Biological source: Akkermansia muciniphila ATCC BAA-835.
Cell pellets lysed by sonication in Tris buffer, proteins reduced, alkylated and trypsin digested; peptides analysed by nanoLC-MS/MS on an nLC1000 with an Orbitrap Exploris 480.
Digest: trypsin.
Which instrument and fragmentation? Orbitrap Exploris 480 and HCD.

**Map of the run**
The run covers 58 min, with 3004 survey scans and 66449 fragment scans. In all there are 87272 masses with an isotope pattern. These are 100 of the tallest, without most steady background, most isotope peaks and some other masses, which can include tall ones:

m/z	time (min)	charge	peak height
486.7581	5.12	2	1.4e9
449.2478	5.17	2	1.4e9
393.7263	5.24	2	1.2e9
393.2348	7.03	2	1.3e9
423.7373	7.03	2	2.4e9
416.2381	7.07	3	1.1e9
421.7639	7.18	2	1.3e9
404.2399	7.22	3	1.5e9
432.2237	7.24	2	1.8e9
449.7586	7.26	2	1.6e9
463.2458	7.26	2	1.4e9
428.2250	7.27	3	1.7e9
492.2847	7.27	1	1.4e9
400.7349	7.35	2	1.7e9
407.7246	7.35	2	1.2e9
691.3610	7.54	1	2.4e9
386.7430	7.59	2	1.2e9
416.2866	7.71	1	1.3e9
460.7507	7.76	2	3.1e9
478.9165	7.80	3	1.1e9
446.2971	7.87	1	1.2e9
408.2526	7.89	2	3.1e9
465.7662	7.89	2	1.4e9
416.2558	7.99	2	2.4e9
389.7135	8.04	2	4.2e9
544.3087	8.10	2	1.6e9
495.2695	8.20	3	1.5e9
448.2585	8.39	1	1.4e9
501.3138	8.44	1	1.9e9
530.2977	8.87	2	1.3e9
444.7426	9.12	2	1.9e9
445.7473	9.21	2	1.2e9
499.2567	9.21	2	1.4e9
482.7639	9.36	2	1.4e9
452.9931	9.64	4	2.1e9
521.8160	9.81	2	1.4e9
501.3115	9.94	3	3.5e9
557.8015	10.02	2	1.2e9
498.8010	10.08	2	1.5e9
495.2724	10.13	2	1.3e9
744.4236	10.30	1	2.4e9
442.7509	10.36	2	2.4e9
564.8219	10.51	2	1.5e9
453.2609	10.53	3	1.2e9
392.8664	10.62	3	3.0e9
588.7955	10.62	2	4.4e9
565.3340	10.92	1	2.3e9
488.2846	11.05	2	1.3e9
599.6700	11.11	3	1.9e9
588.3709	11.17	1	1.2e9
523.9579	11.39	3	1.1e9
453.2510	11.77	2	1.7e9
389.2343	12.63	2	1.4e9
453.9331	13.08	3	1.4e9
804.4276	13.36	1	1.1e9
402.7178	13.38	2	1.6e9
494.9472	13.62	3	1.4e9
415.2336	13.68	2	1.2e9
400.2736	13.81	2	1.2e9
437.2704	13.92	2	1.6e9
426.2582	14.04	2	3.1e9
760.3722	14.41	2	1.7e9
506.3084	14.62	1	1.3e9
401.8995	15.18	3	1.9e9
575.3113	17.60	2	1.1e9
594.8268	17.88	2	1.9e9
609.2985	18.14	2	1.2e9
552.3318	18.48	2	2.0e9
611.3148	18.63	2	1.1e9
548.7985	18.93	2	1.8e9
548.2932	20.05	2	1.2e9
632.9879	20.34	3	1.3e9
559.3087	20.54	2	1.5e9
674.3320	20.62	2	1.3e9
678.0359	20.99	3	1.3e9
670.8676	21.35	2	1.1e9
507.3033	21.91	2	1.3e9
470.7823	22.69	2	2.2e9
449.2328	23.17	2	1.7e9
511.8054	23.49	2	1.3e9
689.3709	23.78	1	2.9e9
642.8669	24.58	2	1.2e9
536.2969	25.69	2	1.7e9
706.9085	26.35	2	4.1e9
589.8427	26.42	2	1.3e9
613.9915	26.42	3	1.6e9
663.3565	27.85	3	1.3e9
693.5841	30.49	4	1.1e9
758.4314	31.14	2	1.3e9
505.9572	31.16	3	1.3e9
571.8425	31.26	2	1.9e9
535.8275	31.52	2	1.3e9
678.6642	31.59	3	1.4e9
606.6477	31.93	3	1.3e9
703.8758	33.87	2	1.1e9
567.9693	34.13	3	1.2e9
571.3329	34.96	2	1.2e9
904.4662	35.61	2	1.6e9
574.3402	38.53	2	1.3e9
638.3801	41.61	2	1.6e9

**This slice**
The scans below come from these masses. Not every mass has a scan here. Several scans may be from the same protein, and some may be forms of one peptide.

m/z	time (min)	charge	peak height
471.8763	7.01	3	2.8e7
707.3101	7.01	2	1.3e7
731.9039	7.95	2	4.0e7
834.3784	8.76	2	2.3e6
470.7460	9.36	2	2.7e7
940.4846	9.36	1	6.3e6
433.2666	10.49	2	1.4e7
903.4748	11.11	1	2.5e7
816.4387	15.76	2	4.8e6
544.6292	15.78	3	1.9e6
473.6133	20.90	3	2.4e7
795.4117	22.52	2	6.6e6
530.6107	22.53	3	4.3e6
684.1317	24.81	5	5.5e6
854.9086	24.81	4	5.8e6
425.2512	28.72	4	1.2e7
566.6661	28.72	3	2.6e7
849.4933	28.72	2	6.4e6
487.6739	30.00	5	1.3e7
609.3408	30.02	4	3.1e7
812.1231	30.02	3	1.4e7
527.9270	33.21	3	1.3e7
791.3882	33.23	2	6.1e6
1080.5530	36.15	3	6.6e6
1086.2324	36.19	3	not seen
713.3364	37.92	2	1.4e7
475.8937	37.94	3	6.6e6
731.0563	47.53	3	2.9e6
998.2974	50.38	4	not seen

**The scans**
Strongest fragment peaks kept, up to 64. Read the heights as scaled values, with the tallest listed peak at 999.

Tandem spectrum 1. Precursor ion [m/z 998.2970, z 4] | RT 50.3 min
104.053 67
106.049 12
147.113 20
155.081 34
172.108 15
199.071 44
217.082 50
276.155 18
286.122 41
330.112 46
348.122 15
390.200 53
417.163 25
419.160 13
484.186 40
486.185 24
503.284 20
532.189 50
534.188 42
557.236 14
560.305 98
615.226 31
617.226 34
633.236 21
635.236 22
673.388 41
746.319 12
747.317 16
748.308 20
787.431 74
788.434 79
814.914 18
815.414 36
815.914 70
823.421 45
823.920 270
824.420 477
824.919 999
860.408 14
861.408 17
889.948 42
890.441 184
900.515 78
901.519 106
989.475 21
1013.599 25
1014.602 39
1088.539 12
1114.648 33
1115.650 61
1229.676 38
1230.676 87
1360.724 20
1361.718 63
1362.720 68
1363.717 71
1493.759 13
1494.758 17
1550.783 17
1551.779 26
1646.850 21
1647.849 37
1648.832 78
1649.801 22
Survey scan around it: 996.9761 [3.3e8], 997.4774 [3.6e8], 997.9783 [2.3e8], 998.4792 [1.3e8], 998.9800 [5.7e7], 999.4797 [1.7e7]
Annotated peaks: nothing assigned
Best hit: no reliable match
Several fragments fit a peptide of similar m/z: ESMPGMMDTILNLGLNEK, 2+, precursor 996.97. Ions: 147.113 y(1); 217.082 b(2); 276.155 y(2); 348.122 b(3); 390.200 y(3); 503.284 y(4); 560.305 y(5); 633.236 b(6); 673.388 y(6); 787.431 y(7); 900.515 y(8); 1013.599 y(9); 1114.648 y(10); 1229.676 y(11)

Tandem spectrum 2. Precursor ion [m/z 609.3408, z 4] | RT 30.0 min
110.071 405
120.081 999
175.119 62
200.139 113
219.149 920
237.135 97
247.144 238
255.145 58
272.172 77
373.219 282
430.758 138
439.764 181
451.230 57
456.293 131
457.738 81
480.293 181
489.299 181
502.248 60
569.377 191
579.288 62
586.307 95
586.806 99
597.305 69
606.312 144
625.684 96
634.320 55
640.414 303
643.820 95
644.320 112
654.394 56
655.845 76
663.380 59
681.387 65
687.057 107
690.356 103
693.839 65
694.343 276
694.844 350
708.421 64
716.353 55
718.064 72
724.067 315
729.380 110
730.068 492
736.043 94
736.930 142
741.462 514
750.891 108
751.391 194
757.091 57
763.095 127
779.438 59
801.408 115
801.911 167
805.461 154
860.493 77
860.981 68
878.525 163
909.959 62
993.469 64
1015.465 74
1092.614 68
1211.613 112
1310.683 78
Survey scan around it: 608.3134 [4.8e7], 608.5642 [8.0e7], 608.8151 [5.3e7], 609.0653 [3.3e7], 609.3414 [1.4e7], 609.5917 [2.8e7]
Annotated peaks: 110.071 immonium H; 120.081 immonium F; 175.119 y(1); 219.149 a(2); 237.135 int VH; 247.144 b(2); 255.145 y(2)-NH3; 272.172 y(2); 430.758 y(8)-H2O 2+; 439.764 y(8) 2+; 451.230 int EALH; 456.293 y(4); 480.293 y(9)-H2O 2+; 489.299 y(9) 2+; 569.377 y(5); 625.684 y(17) 3+; 640.414 y(6); 663.380 y(18) 3+; 687.057 y(19) 3+; 708.421 y(13) 2+; 729.380 b(13) 2+; 730.068 y(20) 3+; 736.930 y(14) 2+; 741.462 y(7); 763.095 y(21) 3+; 805.461 y(15) 2+; 860.981 y(16)-NH3 2+; 878.525 y(8); 1092.614 y(10)
Best hit: FVEALHQHGPLLDVHTALAIPR
Conf.: 99%

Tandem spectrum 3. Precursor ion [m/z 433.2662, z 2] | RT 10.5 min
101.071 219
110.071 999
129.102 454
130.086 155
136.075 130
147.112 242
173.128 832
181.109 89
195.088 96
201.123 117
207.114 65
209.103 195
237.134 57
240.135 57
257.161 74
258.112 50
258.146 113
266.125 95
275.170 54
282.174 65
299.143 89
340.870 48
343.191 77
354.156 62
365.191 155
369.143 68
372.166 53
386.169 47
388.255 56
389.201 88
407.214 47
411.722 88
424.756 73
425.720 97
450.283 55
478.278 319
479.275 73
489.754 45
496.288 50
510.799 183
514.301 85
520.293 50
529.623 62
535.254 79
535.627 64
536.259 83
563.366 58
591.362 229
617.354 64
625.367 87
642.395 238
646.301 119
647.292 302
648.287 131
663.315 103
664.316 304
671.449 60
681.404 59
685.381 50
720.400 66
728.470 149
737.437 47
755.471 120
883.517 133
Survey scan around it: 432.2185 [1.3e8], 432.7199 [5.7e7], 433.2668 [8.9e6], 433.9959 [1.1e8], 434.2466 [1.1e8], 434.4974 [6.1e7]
Annotated peaks: 101.071 immonium Q; 110.071 immonium H; 129.102 y(1)-H2O; 130.086 y(1)-NH3; 147.112 y(1); 195.088 b(2); 257.161 y(2)-H2O; 258.146 y(2)-NH3; 266.125 b(3); 275.170 y(2); 365.191 b(4); 388.255 y(3); 424.756 parent-NH3 2+; 450.283 a(5); 478.278 b(5); 563.366 a(6); 591.362 b(6); 671.449 y(6); 728.470 y(7)
Best hit: HGAVLLQK
Conf.: 99%

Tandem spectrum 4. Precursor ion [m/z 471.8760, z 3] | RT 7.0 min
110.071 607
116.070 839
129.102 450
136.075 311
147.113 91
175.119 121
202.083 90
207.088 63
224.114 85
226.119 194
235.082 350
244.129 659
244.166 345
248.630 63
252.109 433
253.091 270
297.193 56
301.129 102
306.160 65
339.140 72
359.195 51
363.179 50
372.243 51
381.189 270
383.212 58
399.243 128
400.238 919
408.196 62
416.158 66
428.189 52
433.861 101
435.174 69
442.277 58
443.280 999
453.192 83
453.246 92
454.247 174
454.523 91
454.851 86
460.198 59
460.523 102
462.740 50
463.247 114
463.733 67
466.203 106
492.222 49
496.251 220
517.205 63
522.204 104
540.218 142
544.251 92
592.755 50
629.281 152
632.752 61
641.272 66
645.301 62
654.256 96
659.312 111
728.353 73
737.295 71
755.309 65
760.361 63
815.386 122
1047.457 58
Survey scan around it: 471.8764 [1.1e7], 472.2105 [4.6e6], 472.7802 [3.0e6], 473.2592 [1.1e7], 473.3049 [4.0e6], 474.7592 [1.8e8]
Annotated peaks: 110.071 immonium H; 116.070 y(1); 136.075 immonium Y; 224.114 a(2); 235.082 b(2)-NH3; 244.166 y(2); 248.630 y(4) 2+; 252.109 b(2); 339.140 b(3); 359.195 y(3); 381.189 int HDK; 416.158 int YHD; 433.861 y(11) 3+; 435.174 b(4)-H2O; 453.192 b(4); 466.203 parent-NH3 3+; 496.251 y(4); 517.205 int TYHD; 522.204 b(5)-H2O; 540.218 b(5); 544.251 int YHDK; 641.272 b(11)-NH3 2+; 654.256 b(6); 659.312 y(5); 737.295 b(7)-H2O; 755.309 b(7); 760.361 y(6)
Best hit: NHSNSNTYHDKP
Conf.: 99%

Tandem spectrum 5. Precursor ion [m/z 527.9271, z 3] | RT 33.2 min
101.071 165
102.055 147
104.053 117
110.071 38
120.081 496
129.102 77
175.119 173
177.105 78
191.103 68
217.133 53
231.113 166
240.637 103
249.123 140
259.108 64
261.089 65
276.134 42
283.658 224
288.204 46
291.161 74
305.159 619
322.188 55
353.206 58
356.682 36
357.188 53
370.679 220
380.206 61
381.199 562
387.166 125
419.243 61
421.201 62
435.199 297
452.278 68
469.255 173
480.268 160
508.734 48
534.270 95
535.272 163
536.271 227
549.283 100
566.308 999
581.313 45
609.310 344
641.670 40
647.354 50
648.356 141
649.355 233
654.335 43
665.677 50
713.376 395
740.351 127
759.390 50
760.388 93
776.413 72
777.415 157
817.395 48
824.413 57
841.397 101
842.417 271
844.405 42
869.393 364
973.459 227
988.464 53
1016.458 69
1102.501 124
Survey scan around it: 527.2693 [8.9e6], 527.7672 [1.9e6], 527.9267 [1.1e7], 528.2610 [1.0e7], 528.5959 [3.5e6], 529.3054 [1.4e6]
Annotated peaks: 102.055 immonium E; 104.053 immonium M; 110.071 immonium H; 120.081 immonium F; 175.119 y(1); 191.103 b(3) 2+; 240.637 b(4) 2+; 261.089 int EM; 283.658 y(4) 2+; 305.159 b(5) 2+; 322.188 y(2); 353.206 a(3); 357.188 y(5) 2+; 370.679 b(6) 2+; 381.199 b(3); 435.199 b(7) 2+; 469.255 y(3); 480.268 b(4); 508.734 b(8) 2+; 549.283 y(4)-NH3; 566.308 y(4); 581.313 a(5); 609.310 b(5); 713.376 y(5); 740.351 b(6); 824.413 y(6)-H2O; 841.397 a(7); 842.417 y(6); 869.393 b(7); 973.459 y(7); 988.464 a(8); 1016.458 b(8); 1102.501 y(8)
Best hit: RSHVEMEFPFFR
Conf.: 99%

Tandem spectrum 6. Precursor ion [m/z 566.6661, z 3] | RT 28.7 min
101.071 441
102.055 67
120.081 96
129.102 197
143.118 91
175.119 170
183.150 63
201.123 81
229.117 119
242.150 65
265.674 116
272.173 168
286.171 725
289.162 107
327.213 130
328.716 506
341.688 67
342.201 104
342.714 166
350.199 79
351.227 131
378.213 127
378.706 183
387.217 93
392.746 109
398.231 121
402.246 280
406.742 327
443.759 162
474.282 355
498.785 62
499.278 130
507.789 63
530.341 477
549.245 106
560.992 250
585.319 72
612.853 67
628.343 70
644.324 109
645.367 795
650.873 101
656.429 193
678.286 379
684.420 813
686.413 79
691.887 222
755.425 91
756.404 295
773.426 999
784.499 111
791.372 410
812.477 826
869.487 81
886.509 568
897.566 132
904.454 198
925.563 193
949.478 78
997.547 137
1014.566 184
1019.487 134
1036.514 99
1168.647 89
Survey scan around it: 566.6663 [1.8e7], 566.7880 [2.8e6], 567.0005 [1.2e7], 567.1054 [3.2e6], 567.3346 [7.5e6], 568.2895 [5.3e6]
Annotated peaks: 101.071 immonium Q; 120.081 immonium F; 143.118 a(2); 175.119 y(1); 242.150 int IQ; 265.674 y(4) 2+; 286.171 b(5) 2+; 289.162 y(2); 327.213 b(3); 342.714 b(6) 2+; 378.213 y(6)-H2O 2+; 378.706 y(6)-NH3 2+; 387.217 y(6) 2+; 398.231 b(7)-NH3 2+; 402.246 y(3); 406.742 b(7) 2+; 443.759 y(7) 2+; 474.282 b(4); 498.785 y(8)-H2O 2+; 499.278 y(8)-NH3 2+; 507.789 y(8) 2+; 530.341 y(4); 560.992 parent-NH3 3+; 612.853 y(10) 2+; 628.343 y(5)-NH3; 645.367 y(5); 684.420 b(6); 756.404 y(6)-NH3; 773.426 y(6); 812.477 b(7); 869.487 y(7)-NH3; 886.509 y(7); 897.566 a(8); 925.563 b(8); 997.547 y(8)-NH3; 1014.566 y(8); 1168.647 b(10)
Best hit: GLRFPIQIQDKLNR
Conf.: 99%

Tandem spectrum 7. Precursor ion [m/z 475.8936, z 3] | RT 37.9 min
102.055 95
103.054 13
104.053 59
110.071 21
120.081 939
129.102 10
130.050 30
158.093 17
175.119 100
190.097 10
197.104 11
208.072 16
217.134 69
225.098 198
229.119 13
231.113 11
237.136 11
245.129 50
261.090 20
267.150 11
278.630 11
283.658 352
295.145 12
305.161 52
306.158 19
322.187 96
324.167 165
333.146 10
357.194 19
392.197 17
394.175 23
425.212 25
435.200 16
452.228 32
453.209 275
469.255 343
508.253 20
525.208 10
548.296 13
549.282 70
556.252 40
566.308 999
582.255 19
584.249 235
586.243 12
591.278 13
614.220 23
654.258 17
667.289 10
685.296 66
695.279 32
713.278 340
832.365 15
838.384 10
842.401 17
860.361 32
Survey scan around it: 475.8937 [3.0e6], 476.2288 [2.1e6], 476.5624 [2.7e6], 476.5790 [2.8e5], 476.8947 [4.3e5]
Compared with scan 5, this peptide measures about 156.10 Da lighter. The peaks in common include that scan's y(1), y(2), y(3), y(4), y(4) 2+ and y(5) 2+. Shifted by that mass: that scan's b(3) to 225.098 (b(2) here), b(4) to 324.167 (b(3) here), b(5) to 453.209 (b(4) here), b(6) to 584.249 (b(5) here), b(8) to 860.361 (b(7) here).
Annotated peaks: 102.055 immonium E; 104.053 immonium M; 110.071 immonium H; 120.081 immonium F; 158.093 y(1)-NH3; 175.119 y(1); 197.104 a(2); 217.134 int FP-CO; 225.098 b(2); 229.119 int VE; 237.136 int HV; 245.129 int FP; 261.090 int EM; 267.150 int FF-CO; 283.658 y(4) 2+; 295.145 int FF; 305.161 y(2)-NH3; 306.158 b(3)-H2O; 322.187 y(2); 324.167 b(3); 357.194 y(5) 2+; 392.197 int FPF; 425.212 a(4); 435.200 b(4)-H2O; 452.228 y(3)-NH3; 453.209 b(4); 469.255 y(3); 548.296 y(4)-H2O; 549.282 y(4)-NH3; 556.252 a(5); 566.308 y(4); 584.249 b(5); 695.279 b(6)-H2O; 832.365 a(7); 860.361 b(7)
Best hit: SHVEMEFPFFR
Conf.: 99%

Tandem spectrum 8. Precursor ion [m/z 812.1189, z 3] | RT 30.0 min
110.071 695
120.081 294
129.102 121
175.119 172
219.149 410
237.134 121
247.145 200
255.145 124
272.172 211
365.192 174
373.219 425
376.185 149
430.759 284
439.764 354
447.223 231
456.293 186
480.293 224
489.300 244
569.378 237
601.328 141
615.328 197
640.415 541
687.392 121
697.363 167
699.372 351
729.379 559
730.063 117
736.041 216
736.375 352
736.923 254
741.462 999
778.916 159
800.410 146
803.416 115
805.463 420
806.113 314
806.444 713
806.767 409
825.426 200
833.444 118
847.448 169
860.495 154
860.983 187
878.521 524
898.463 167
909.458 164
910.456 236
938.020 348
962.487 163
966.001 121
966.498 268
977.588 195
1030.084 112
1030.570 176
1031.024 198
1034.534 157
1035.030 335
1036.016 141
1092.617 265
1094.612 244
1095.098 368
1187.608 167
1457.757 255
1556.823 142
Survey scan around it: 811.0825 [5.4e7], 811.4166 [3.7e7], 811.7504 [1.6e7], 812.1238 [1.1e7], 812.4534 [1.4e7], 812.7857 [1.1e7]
Same neutral mass as scan 2, in a different charge state and at about the same time. The peaks in common include scan 2's y(5), y(6), y(7), y(8), y(8) 2+, y(9) 2+, y(10) and y(15) 2+.
Annotated peaks: 110.071 immonium H; 120.081 immonium F; 175.119 y(1); 219.149 a(2); 237.134 int VH; 247.145 b(2); 255.145 y(2)-NH3; 272.172 y(2); 376.185 b(3); 430.759 y(8)-H2O 2+; 439.764 y(8) 2+; 447.223 b(4); 456.293 y(4); 480.293 y(9)-H2O 2+; 489.300 y(9) 2+; 569.378 y(5); 615.328 b(11) 2+; 640.415 y(6); 697.363 b(6); 729.379 b(13) 2+; 741.462 y(7); 778.916 b(14) 2+; 805.463 y(15) 2+; 806.113 parent-H2O 3+; 806.444 parent-NH3 3+; 825.426 b(7); 847.448 b(15) 2+; 860.983 y(16)-NH3 2+; 878.521 y(8); 938.020 y(17) 2+; 962.487 b(8); 977.588 y(9); 1030.084 y(19) 2+; 1092.617 y(10); 1094.612 y(20) 2+; 1457.757 b(13); 1556.823 b(14)
Best hit: FVEALHQHGPLLDVHTALAIPR
Conf.: 99%

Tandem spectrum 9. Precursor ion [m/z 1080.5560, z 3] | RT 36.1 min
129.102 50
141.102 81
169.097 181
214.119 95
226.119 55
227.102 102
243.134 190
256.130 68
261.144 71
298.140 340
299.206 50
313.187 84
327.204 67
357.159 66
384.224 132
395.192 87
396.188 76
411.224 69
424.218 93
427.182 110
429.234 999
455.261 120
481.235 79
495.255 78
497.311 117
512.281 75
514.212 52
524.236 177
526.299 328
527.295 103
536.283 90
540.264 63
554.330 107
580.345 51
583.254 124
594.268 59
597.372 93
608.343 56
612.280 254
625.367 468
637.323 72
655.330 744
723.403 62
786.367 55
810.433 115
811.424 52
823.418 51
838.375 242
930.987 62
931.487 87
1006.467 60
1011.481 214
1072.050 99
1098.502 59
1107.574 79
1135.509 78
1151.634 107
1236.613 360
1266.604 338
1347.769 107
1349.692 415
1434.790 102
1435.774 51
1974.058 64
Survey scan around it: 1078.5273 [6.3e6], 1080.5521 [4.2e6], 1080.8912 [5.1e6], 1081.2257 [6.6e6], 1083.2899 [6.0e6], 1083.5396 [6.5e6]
Annotated peaks: 141.102 int PA-CO; 169.097 int PA; 214.119 b(3); 226.119 int PAG; 227.102 int PE; 243.134 y(2)-H2O; 256.130 int SPA; 261.144 y(2); 298.140 int PAE; 299.206 a(4); 313.187 int ALQ; 327.204 b(4); 357.159 int PAGM; 384.224 int AALQ; 395.192 int PEPA; 411.224 y(4)-H2O; 424.218 int PASPA; 427.182 int PAEE; 429.234 y(4); 455.261 b(5); 524.236 int PEPAE; 526.299 b(6); 540.264 y(5)-H2O; 583.254 int PAGMPE; 597.372 a(7); 608.343 b(7)-NH3; 625.367 b(7); 637.323 y(6)-H2O; 655.330 y(6); 786.367 y(7); 930.987 b(19) 2+; 931.487 b(19) 2+ 13C; 1011.481 y(10); 1151.634 b(12); 1266.604 y(13); 1347.769 b(14); 1434.790 b(15); 1974.058 b(20)
Best hit: AAALQAVPAEKTPVSPAEEIPASPAGMPEPAEL
Conf.: 99%

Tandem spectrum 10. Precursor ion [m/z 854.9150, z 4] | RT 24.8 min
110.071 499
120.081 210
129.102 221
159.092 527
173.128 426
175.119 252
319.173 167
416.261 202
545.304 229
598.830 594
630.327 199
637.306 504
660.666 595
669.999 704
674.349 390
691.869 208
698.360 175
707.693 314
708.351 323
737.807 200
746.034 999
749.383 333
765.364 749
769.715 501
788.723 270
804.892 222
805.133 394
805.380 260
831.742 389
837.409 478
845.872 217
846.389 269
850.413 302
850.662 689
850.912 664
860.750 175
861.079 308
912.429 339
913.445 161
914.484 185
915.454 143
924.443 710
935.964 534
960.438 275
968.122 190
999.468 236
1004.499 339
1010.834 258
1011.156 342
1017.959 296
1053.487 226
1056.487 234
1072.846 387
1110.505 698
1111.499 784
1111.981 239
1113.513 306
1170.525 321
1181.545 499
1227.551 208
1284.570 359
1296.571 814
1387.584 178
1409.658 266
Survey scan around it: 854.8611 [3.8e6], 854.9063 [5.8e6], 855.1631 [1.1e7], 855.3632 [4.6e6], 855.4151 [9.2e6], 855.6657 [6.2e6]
Annotated peaks: 110.071 immonium H; 159.092 immonium W; 173.128 a(2); 175.119 y(1); 416.261 y(4); 545.304 y(5); 598.830 b(10) 2+; 630.327 b(5); 669.999 b(18) 3+; 674.349 y(6); 691.869 b(11) 2+; 707.693 b(19) 3+; 746.034 b(20) 3+; 749.383 b(12) 2+; 769.715 b(21) 3+; 788.723 b(22) 3+; 831.742 b(23) 3+; 837.409 y(7); 850.413 parent-H2O 4+; 850.662 parent-NH3 4+; 850.912 parent-NH3 4+ 13C; 860.750 b(24) 3+; 861.079 b(24) 3+ 13C; 914.484 b(7); 924.443 y(8); 935.964 b(17) 2+; 960.438 y(19) 2+; 968.122 y(27) 3+; 1004.499 b(18) 2+; 1017.959 y(20) 2+; 1053.487 y(9); 1072.846 y(29) 3+; 1110.505 y(10); 1111.499 y(10) 13C; 1181.545 y(11); 1296.571 y(12); 1409.658 y(13)
Best hit: SLWKDRQPGKWDSSAAGHLDAGESYEEAAVR
Conf.: 99%
Another precursor seems to contribute: FSSCGGGGGSFGAGGGFGSR, 2+, precursor 854.86. Ions: 319.173 y(3); 637.306 y(7); 765.364 y(9); 912.429 y(10); 999.468 y(11); 1056.487 y(12); 1113.513 y(13); 1170.525 y(14); 1227.551 y(15); 1284.570 y(16); 1387.584 y(17)

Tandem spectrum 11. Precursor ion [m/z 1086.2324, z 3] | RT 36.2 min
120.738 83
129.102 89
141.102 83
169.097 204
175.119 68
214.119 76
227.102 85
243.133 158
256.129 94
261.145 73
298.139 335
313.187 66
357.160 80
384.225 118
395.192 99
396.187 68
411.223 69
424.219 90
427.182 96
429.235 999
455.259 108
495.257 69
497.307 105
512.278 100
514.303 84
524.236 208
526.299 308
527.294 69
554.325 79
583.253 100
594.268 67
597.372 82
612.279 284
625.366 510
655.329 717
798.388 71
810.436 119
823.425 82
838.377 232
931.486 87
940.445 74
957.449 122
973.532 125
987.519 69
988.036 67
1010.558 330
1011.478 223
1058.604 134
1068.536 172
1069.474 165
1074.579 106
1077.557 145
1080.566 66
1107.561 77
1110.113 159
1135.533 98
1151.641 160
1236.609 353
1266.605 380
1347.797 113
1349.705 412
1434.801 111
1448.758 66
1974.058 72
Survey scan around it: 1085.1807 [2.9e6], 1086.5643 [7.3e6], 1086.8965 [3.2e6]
Annotated peaks: 214.119 b(3); 243.133 y(2)-H2O; 256.129 int SPA; 261.145 y(2); 298.139 int PAE; 313.187 int ALQ; 384.225 int AALQ; 395.192 int PEPA; 411.223 y(4)-H2O; 424.219 int PASPA; 427.182 int PAEE; 429.235 y(4); 455.259 b(5); 524.236 int PEPAE; 526.299 b(6); 597.372 a(7); 625.366 b(7); 655.329 y(6); 1151.641 b(12); 1349.705 b(28) 2+; 1434.801 b(15); 1974.058 b(20)
Best hit: AAALQAVPAEKTPVSPAEEIPASPAGM(+15.99)PEPAEL picked at isotope +1
Conf.: 45%
Could also be: AAALQAVPAEKTPVSP(+15.99)AEEIPASPAGMPEPAEL picked at isotope +1 (30%); AAALQAVPAEKTPVSPAEEIP(+15.99)ASPAGMPEPAEL picked at isotope +1 (10%)
The doubt is over which residue is modified.

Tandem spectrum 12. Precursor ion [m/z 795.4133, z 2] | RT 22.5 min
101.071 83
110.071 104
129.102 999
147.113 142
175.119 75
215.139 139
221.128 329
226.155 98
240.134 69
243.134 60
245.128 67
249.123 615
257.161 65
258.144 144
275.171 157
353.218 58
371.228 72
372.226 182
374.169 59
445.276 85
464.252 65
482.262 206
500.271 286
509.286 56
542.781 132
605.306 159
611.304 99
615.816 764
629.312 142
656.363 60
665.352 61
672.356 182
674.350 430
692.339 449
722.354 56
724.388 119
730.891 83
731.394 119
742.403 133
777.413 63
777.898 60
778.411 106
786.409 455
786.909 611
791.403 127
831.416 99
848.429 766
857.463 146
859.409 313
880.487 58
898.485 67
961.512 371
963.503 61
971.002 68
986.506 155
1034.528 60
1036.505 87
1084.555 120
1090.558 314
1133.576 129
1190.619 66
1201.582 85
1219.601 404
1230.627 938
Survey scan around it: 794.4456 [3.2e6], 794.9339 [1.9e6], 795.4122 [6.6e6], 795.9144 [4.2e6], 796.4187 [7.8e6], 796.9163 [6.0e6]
Annotated peaks: 101.071 immonium Q; 129.102 y(1)-H2O; 147.113 y(1); 215.139 a(2); 243.134 b(2); 257.161 y(2)-H2O; 258.144 y(2)-NH3; 275.171 y(2); 353.218 b(3)-H2O; 371.228 b(3); 445.276 y(4); 482.262 b(4)-H2O; 500.271 b(4); 605.306 y(6); 611.304 b(5)-H2O; 629.312 b(5); 674.350 y(13) 2+; 692.339 y(7); 722.354 b(14) 2+; 724.388 b(6)-H2O; 730.891 y(14) 2+; 731.394 y(14) 2+ 13C; 742.403 b(6); 786.409 parent-H2O 2+; 786.909 parent-H2O 2+ 13C; 791.403 y(8); 848.429 y(9); 898.485 b(8); 961.512 y(10); 1090.558 y(11); 1201.582 y(12)-H2O; 1219.601 y(12)
Best hit: ELKEELGVSGCGLQK
Conf.: 99%

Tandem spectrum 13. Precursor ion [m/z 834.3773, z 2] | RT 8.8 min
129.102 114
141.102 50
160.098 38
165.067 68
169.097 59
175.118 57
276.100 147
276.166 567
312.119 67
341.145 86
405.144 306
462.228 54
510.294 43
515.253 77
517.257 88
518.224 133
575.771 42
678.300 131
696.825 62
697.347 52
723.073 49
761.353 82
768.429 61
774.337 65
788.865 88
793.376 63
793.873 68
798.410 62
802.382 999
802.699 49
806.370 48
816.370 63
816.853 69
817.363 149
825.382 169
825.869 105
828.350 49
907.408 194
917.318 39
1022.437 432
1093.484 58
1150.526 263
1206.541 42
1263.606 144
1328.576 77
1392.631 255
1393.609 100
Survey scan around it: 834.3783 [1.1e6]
Annotated peaks: 175.118 y(1); 276.100 b(2); 276.166 y(2); 341.145 b(3)-CH4SO; 405.144 b(3); 462.228 y(4); 518.224 b(4); 575.771 y(10) 2+; 678.300 y(6); 696.825 y(12) 2+; 697.347 b(6)-CH4SO; 761.353 b(6); 802.382 parent-CH4SO 2+; 806.370 y(7); 825.382 parent-H2O 2+; 825.869 parent-NH3 2+; 907.408 y(8); 1022.437 y(9); 1150.526 y(10); 1206.541 b(10); 1263.606 y(11)
Best hit: M(+15.99)QELKDTQSEADTR
Conf.: 90%

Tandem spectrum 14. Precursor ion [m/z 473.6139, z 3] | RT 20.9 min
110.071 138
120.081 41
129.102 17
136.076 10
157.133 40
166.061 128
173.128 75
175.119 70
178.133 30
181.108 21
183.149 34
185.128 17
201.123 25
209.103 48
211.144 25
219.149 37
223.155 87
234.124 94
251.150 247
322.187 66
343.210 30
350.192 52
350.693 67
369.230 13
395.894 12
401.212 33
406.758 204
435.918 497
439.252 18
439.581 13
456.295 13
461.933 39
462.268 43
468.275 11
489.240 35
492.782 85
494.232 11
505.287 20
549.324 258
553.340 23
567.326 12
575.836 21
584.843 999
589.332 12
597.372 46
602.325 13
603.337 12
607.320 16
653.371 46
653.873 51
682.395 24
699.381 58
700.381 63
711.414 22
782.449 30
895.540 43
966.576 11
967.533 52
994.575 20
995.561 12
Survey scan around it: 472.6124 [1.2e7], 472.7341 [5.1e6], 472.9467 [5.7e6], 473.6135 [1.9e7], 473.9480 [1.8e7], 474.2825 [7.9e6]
Annotated peaks: 110.071 immonium H; 157.133 int AI-CO; 173.128 int LS-CO; 175.119 y(1); 181.108 int HA-CO; 183.149 int IP-CO; 185.128 int AI; 201.123 int LS; 209.103 int HA; 211.144 int IP; 223.155 a(2); 251.150 b(2); 322.187 b(3); 343.210 y(3); 406.758 y(7) 2+; 435.918 y(12) 3+; 456.295 y(4); 492.782 y(9) 2+; 549.324 y(10) 2+; 575.836 y(11)-H2O 2+; 584.843 y(11) 2+; 607.320 b(6); 653.371 y(12) 2+; 653.873 y(12) 2+ 13C; 682.395 y(6)-NH3; 967.533 y(9)-NH3
Best hit: LHAIGDLSRIPAR
Conf.: 85%
Could also be: LHAIGDLSRLPAR (10%)
Mass alone cannot separate the I and L versions.

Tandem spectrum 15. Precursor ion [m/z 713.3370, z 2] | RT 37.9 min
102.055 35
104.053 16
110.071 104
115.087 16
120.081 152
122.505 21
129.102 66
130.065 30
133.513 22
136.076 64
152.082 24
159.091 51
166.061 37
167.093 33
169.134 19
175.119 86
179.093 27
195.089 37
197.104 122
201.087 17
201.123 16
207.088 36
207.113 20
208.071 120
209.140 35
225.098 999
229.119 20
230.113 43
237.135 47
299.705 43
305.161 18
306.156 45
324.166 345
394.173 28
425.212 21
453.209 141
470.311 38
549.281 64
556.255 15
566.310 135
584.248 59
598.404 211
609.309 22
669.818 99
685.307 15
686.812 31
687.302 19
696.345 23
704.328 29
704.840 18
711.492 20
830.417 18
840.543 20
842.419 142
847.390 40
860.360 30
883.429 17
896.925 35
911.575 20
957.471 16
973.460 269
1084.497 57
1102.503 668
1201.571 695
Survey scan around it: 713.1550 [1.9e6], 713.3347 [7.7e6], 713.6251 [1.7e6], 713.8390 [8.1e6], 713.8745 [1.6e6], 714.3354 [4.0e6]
The same neutral mass as scan 7, at another charge and at about the same time. Recurring here: scan 7's b(2), b(3), b(4), b(5), b(7), y(1) and y(4).
Annotated peaks: 102.055 immonium E; 104.053 immonium M; 110.071 immonium H; 120.081 immonium F; 175.119 y(1); 197.104 a(2); 201.123 int VE-CO; 207.088 b(2)-H2O; 209.140 int HV-CO; 225.098 b(2); 229.119 int VE; 237.135 int HV; 305.161 y(2)-NH3; 306.156 b(3)-H2O; 324.166 b(3); 425.212 a(4); 453.209 b(4); 549.281 y(4)-NH3; 556.255 a(5); 566.310 y(4); 584.248 b(5); 669.818 y(10) 2+; 696.345 y(5)-NH3; 704.328 parent-H2O 2+; 842.419 y(6); 860.360 b(7); 973.460 y(7); 1084.497 y(8)-H2O; 1102.503 y(8); 1201.571 y(9)
Best hit: SHVEMEFPFFR
Conf.: 99%

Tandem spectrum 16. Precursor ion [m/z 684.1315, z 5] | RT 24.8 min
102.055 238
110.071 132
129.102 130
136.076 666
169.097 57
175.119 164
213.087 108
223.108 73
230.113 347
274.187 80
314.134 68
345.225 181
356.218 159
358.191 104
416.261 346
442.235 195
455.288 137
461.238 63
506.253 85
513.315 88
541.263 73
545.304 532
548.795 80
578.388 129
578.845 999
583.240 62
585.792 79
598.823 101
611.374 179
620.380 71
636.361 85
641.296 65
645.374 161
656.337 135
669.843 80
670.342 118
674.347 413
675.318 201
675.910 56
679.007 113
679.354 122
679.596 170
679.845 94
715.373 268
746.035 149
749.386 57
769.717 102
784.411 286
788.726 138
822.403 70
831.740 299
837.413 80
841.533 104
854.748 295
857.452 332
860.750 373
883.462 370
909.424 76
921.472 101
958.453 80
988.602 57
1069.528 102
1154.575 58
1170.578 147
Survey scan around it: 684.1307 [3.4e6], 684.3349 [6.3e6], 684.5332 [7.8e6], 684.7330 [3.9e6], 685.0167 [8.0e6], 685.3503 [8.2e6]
The same neutral mass as scan 10, at another charge and at about the same time. The peaks in common include that scan's b(22) 3+, b(23) 3+, b(24) 3+, y(1), y(4), y(5), y(6) and y(7).
Annotated peaks: 102.055 immonium E; 110.071 immonium H; 136.076 immonium Y; 175.119 y(1); 230.113 int SAA; 274.187 y(2); 345.225 y(3); 416.261 y(4); 545.304 y(5); 598.823 b(10) 2+; 656.337 y(6)-H2O; 674.347 y(6); 746.035 b(20) 3+; 749.386 b(12) 2+; 769.717 b(21) 3+; 788.726 b(22) 3+; 831.740 b(23) 3+; 837.413 y(7); 860.750 b(24) 3+
Best hit: SLWKDRQPGKWDSSAAGHLDAGESYEEAAVR
Conf.: 90%
Another precursor seems to contribute: FREVLPDPDTPAPDQVTR, 3+, precursor 685.02. Ions: 645.374 b(5); 715.373 y(6); 857.452 b(7); 883.462 y(8); 1069.528 b(9); 1170.578 b(10)

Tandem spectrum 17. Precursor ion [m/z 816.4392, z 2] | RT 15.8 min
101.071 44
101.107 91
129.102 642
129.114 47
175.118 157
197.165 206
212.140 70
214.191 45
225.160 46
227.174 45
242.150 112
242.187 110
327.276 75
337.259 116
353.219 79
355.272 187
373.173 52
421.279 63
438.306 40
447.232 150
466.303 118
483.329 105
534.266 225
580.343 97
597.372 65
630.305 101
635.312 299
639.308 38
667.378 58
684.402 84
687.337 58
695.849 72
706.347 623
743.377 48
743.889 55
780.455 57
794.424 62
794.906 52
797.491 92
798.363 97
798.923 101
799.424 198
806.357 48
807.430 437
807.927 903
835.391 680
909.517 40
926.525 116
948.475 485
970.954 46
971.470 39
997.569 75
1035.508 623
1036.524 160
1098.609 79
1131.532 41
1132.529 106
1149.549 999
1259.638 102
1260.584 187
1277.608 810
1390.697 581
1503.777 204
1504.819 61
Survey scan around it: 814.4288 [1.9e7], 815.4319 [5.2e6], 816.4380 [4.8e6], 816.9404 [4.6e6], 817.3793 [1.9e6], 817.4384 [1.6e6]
Annotated peaks: 101.071 immonium Q; 101.107 a(1); 129.114 immonium R; 175.118 y(1); 214.191 a(2); 225.160 b(2)-NH3; 227.174 int LL; 242.150 int LQ; 242.187 b(2); 327.276 a(3); 337.259 b(3)-H2O; 355.272 b(3); 447.232 y(4); 466.303 b(4)-NH3; 483.329 b(4); 534.266 y(5); 580.343 b(5)-NH3; 597.372 b(5); 630.305 y(12)-H2O 2+; 635.312 y(6); 639.308 y(12) 2+; 667.378 b(6)-NH3; 684.402 b(6); 687.337 y(13)-NH3 2+; 695.849 y(13) 2+; 706.347 y(7); 780.455 b(7)-NH3; 797.491 b(7); 807.430 parent-H2O 2+; 807.927 parent-NH3 2+; 835.391 y(8); 926.525 b(8); 948.475 y(9); 997.569 b(9); 1035.508 y(10); 1098.609 b(10); 1131.532 y(11)-H2O; 1132.529 y(11)-NH3; 1149.549 y(11); 1260.584 y(12)-NH3; 1277.608 y(12); 1390.697 y(13); 1503.777 y(14)
Best hit: KLLQNSLEATSGNTR
Conf.: 99%

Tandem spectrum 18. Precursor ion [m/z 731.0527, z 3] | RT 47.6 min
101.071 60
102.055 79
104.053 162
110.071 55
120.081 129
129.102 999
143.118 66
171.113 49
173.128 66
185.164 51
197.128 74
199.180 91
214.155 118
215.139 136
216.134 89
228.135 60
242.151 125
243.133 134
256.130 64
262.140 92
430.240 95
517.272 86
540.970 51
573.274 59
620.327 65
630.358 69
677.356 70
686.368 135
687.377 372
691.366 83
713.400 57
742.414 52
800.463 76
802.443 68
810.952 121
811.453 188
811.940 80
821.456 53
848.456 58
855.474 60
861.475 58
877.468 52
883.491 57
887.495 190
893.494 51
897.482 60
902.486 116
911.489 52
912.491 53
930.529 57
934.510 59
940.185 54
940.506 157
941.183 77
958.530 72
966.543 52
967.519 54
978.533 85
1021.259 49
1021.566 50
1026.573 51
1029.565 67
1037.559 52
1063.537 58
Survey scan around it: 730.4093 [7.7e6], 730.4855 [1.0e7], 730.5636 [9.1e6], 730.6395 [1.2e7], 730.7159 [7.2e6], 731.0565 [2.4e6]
Annotated peaks: 101.071 a(1); 102.055 immonium E; 214.155 a(2); 228.135 int GVA; 242.151 b(2); 256.130 int PAS; 430.240 y(4); 517.272 y(5); 630.358 y(6); 687.377 y(7); 800.463 y(8); 887.495 y(9); 958.530 y(10); 1029.565 y(11)
Best hit: QLPASPPWEGVAASLGLSPSAR
Conf.: 98%

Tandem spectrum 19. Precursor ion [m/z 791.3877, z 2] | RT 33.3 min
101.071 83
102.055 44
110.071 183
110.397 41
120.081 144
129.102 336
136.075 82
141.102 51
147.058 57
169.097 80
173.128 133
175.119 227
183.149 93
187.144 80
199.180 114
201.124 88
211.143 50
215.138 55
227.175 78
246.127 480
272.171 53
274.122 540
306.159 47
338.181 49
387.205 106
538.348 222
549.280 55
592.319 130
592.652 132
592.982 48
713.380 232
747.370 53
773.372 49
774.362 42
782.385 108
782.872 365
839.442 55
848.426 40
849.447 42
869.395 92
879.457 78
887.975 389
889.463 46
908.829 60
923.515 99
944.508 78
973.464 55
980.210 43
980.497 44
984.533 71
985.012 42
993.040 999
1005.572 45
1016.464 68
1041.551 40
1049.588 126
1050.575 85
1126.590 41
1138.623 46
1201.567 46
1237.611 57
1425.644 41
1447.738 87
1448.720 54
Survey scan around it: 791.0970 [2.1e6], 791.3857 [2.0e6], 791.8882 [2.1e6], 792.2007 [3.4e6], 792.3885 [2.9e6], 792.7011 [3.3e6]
Same neutral mass as scan 5, at another charge and at about the same time. The peaks in common include scan 5's b(7), b(8), y(1), y(5) and y(7).
Annotated peaks: 102.055 immonium E; 110.071 immonium H; 120.081 immonium F; 175.119 y(1); 549.280 y(4)-NH3; 713.380 y(5); 782.385 parent-H2O 2+; 782.872 parent-NH3 2+; 869.395 b(7); 973.464 y(7); 1016.464 b(8); 1201.567 y(9); 1425.644 y(11)
Best hit: RSHVEMEFPFFR
Conf.: 99%

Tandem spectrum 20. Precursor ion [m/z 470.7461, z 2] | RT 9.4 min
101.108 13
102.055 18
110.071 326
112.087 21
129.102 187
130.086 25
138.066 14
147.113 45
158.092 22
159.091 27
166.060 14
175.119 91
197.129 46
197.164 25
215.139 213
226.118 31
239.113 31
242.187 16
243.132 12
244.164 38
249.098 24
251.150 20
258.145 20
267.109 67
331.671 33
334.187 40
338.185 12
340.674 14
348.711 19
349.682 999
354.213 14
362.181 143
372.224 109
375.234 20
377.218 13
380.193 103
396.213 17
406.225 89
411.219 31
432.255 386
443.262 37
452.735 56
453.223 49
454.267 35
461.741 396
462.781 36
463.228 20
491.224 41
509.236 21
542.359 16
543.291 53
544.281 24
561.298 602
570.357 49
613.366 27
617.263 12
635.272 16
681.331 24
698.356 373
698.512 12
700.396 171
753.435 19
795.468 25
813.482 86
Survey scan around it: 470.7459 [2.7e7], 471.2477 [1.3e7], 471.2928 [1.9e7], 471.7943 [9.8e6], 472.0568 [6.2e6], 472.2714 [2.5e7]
Annotated peaks: 102.055 a(1); 110.071 immonium H; 112.087 immonium R-NH3; 158.092 y(1)-NH3; 175.119 y(1); 215.139 a(2); 239.113 int HE-CO; 243.132 b(2); 249.098 int HE-H2O; 251.150 int IH; 258.145 int GSL; 267.109 int HE; 340.674 y(6)-H2O 2+; 349.682 y(6) 2+; 362.181 b(3)-H2O; 375.234 y(3); 380.193 b(3); 406.225 y(7) 2+; 432.255 y(4); 461.741 parent-H2O 2+; 491.224 b(4)-H2O; 509.236 b(4); 543.291 y(5)-H2O; 561.298 y(5); 635.272 b(6)-H2O; 681.331 y(6)-NH3; 698.356 y(6)
Best hit: EIHEGSLR
Conf.: 99%
Another precursor seems to contribute: KLSGIAPQK, 2+, precursor 471.29. Ions: 147.113 y(1); 242.187 b(2); 372.224 y(3); 443.262 y(4); 570.357 b(6); 613.366 y(6); 700.396 y(7); 795.468 b(8); 813.482 y(8)

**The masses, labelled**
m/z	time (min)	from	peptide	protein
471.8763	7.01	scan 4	NHSNSNTYHDKP	rsmA
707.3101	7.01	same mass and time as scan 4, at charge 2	NHSNSNTYHDKP	rsmA
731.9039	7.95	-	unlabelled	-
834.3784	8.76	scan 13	M(+15.99)QELKDTQSEADTR	folE2
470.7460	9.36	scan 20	EIHEGSLR	rsmA
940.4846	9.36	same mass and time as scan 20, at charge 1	EIHEGSLR	rsmA
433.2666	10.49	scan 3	HGAVLLQK	rsmA
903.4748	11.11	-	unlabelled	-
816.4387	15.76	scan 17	KLLQNSLEATSGNTR	Isoprenyl transferase (B2URD3)
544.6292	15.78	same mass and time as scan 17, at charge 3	KLLQNSLEATSGNTR	Isoprenyl transferase (B2URD3)
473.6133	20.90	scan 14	LHAIGDLSRIPAR	Isoprenyl transferase (B2URD3)
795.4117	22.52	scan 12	ELKEELGVSGCGLQK	rsmA
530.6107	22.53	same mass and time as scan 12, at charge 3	ELKEELGVSGCGLQK	rsmA
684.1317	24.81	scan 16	SLWKDRQPGKWDSSAAGHLDAGESYEEAAVR	rsmA
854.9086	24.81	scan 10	SLWKDRQPGKWDSSAAGHLDAGESYEEAAVR	rsmA
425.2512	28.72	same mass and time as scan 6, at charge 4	GLRFPIQIQDKLNR	folE2
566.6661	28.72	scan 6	GLRFPIQIQDKLNR	folE2
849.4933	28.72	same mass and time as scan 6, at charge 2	GLRFPIQIQDKLNR	folE2
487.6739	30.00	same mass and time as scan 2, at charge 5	FVEALHQHGPLLDVHTALAIPR	folE2
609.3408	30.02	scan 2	FVEALHQHGPLLDVHTALAIPR	folE2
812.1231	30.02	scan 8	FVEALHQHGPLLDVHTALAIPR	folE2
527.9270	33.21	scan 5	RSHVEMEFPFFR	folE2
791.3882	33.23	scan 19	RSHVEMEFPFFR	folE2
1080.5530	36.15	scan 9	AAALQAVPAEKTPVSPAEEIPASPAGMPEPAEL	Uncharacterized protein (B2UL27)
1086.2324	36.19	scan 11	AAALQAVPAEKTPVSPAEEIPASPAGM(+15.99)PEPAEL picked at isotope +1 (site uncertain)	Uncharacterized protein (B2UL27)
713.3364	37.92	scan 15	SHVEMEFPFFR	folE2
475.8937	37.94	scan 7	SHVEMEFPFFR	folE2
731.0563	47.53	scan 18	QLPASPPWEGVAASLGLSPSAR	rsmA
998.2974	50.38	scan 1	unlabelled	-

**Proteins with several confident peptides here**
- Scans 2, 5, 6, 7, 8, 13, 15 and 19: 5 peptides of GTP cyclohydrolase FolE2 (folE2, B2ULP4). These scans cover residues 1-14, 25-38, 64-85 and 95-106 of its 264 residues.
- Scans 3, 4, 10, 12, 16, 18 and 20: 6 peptides of Ribosomal RNA small subunit methyltransferase A (rsmA, B2UR67). These scans cover residues 232-253, 302-309, 321-328, 330-375 and 448-459 of its 459 residues.
- Scans 14 and 17: 2 peptides of Isoprenyl transferase (Amuc_1193, B2URD3). These scans cover residues 99-111 and 114-128 of its 238 residues.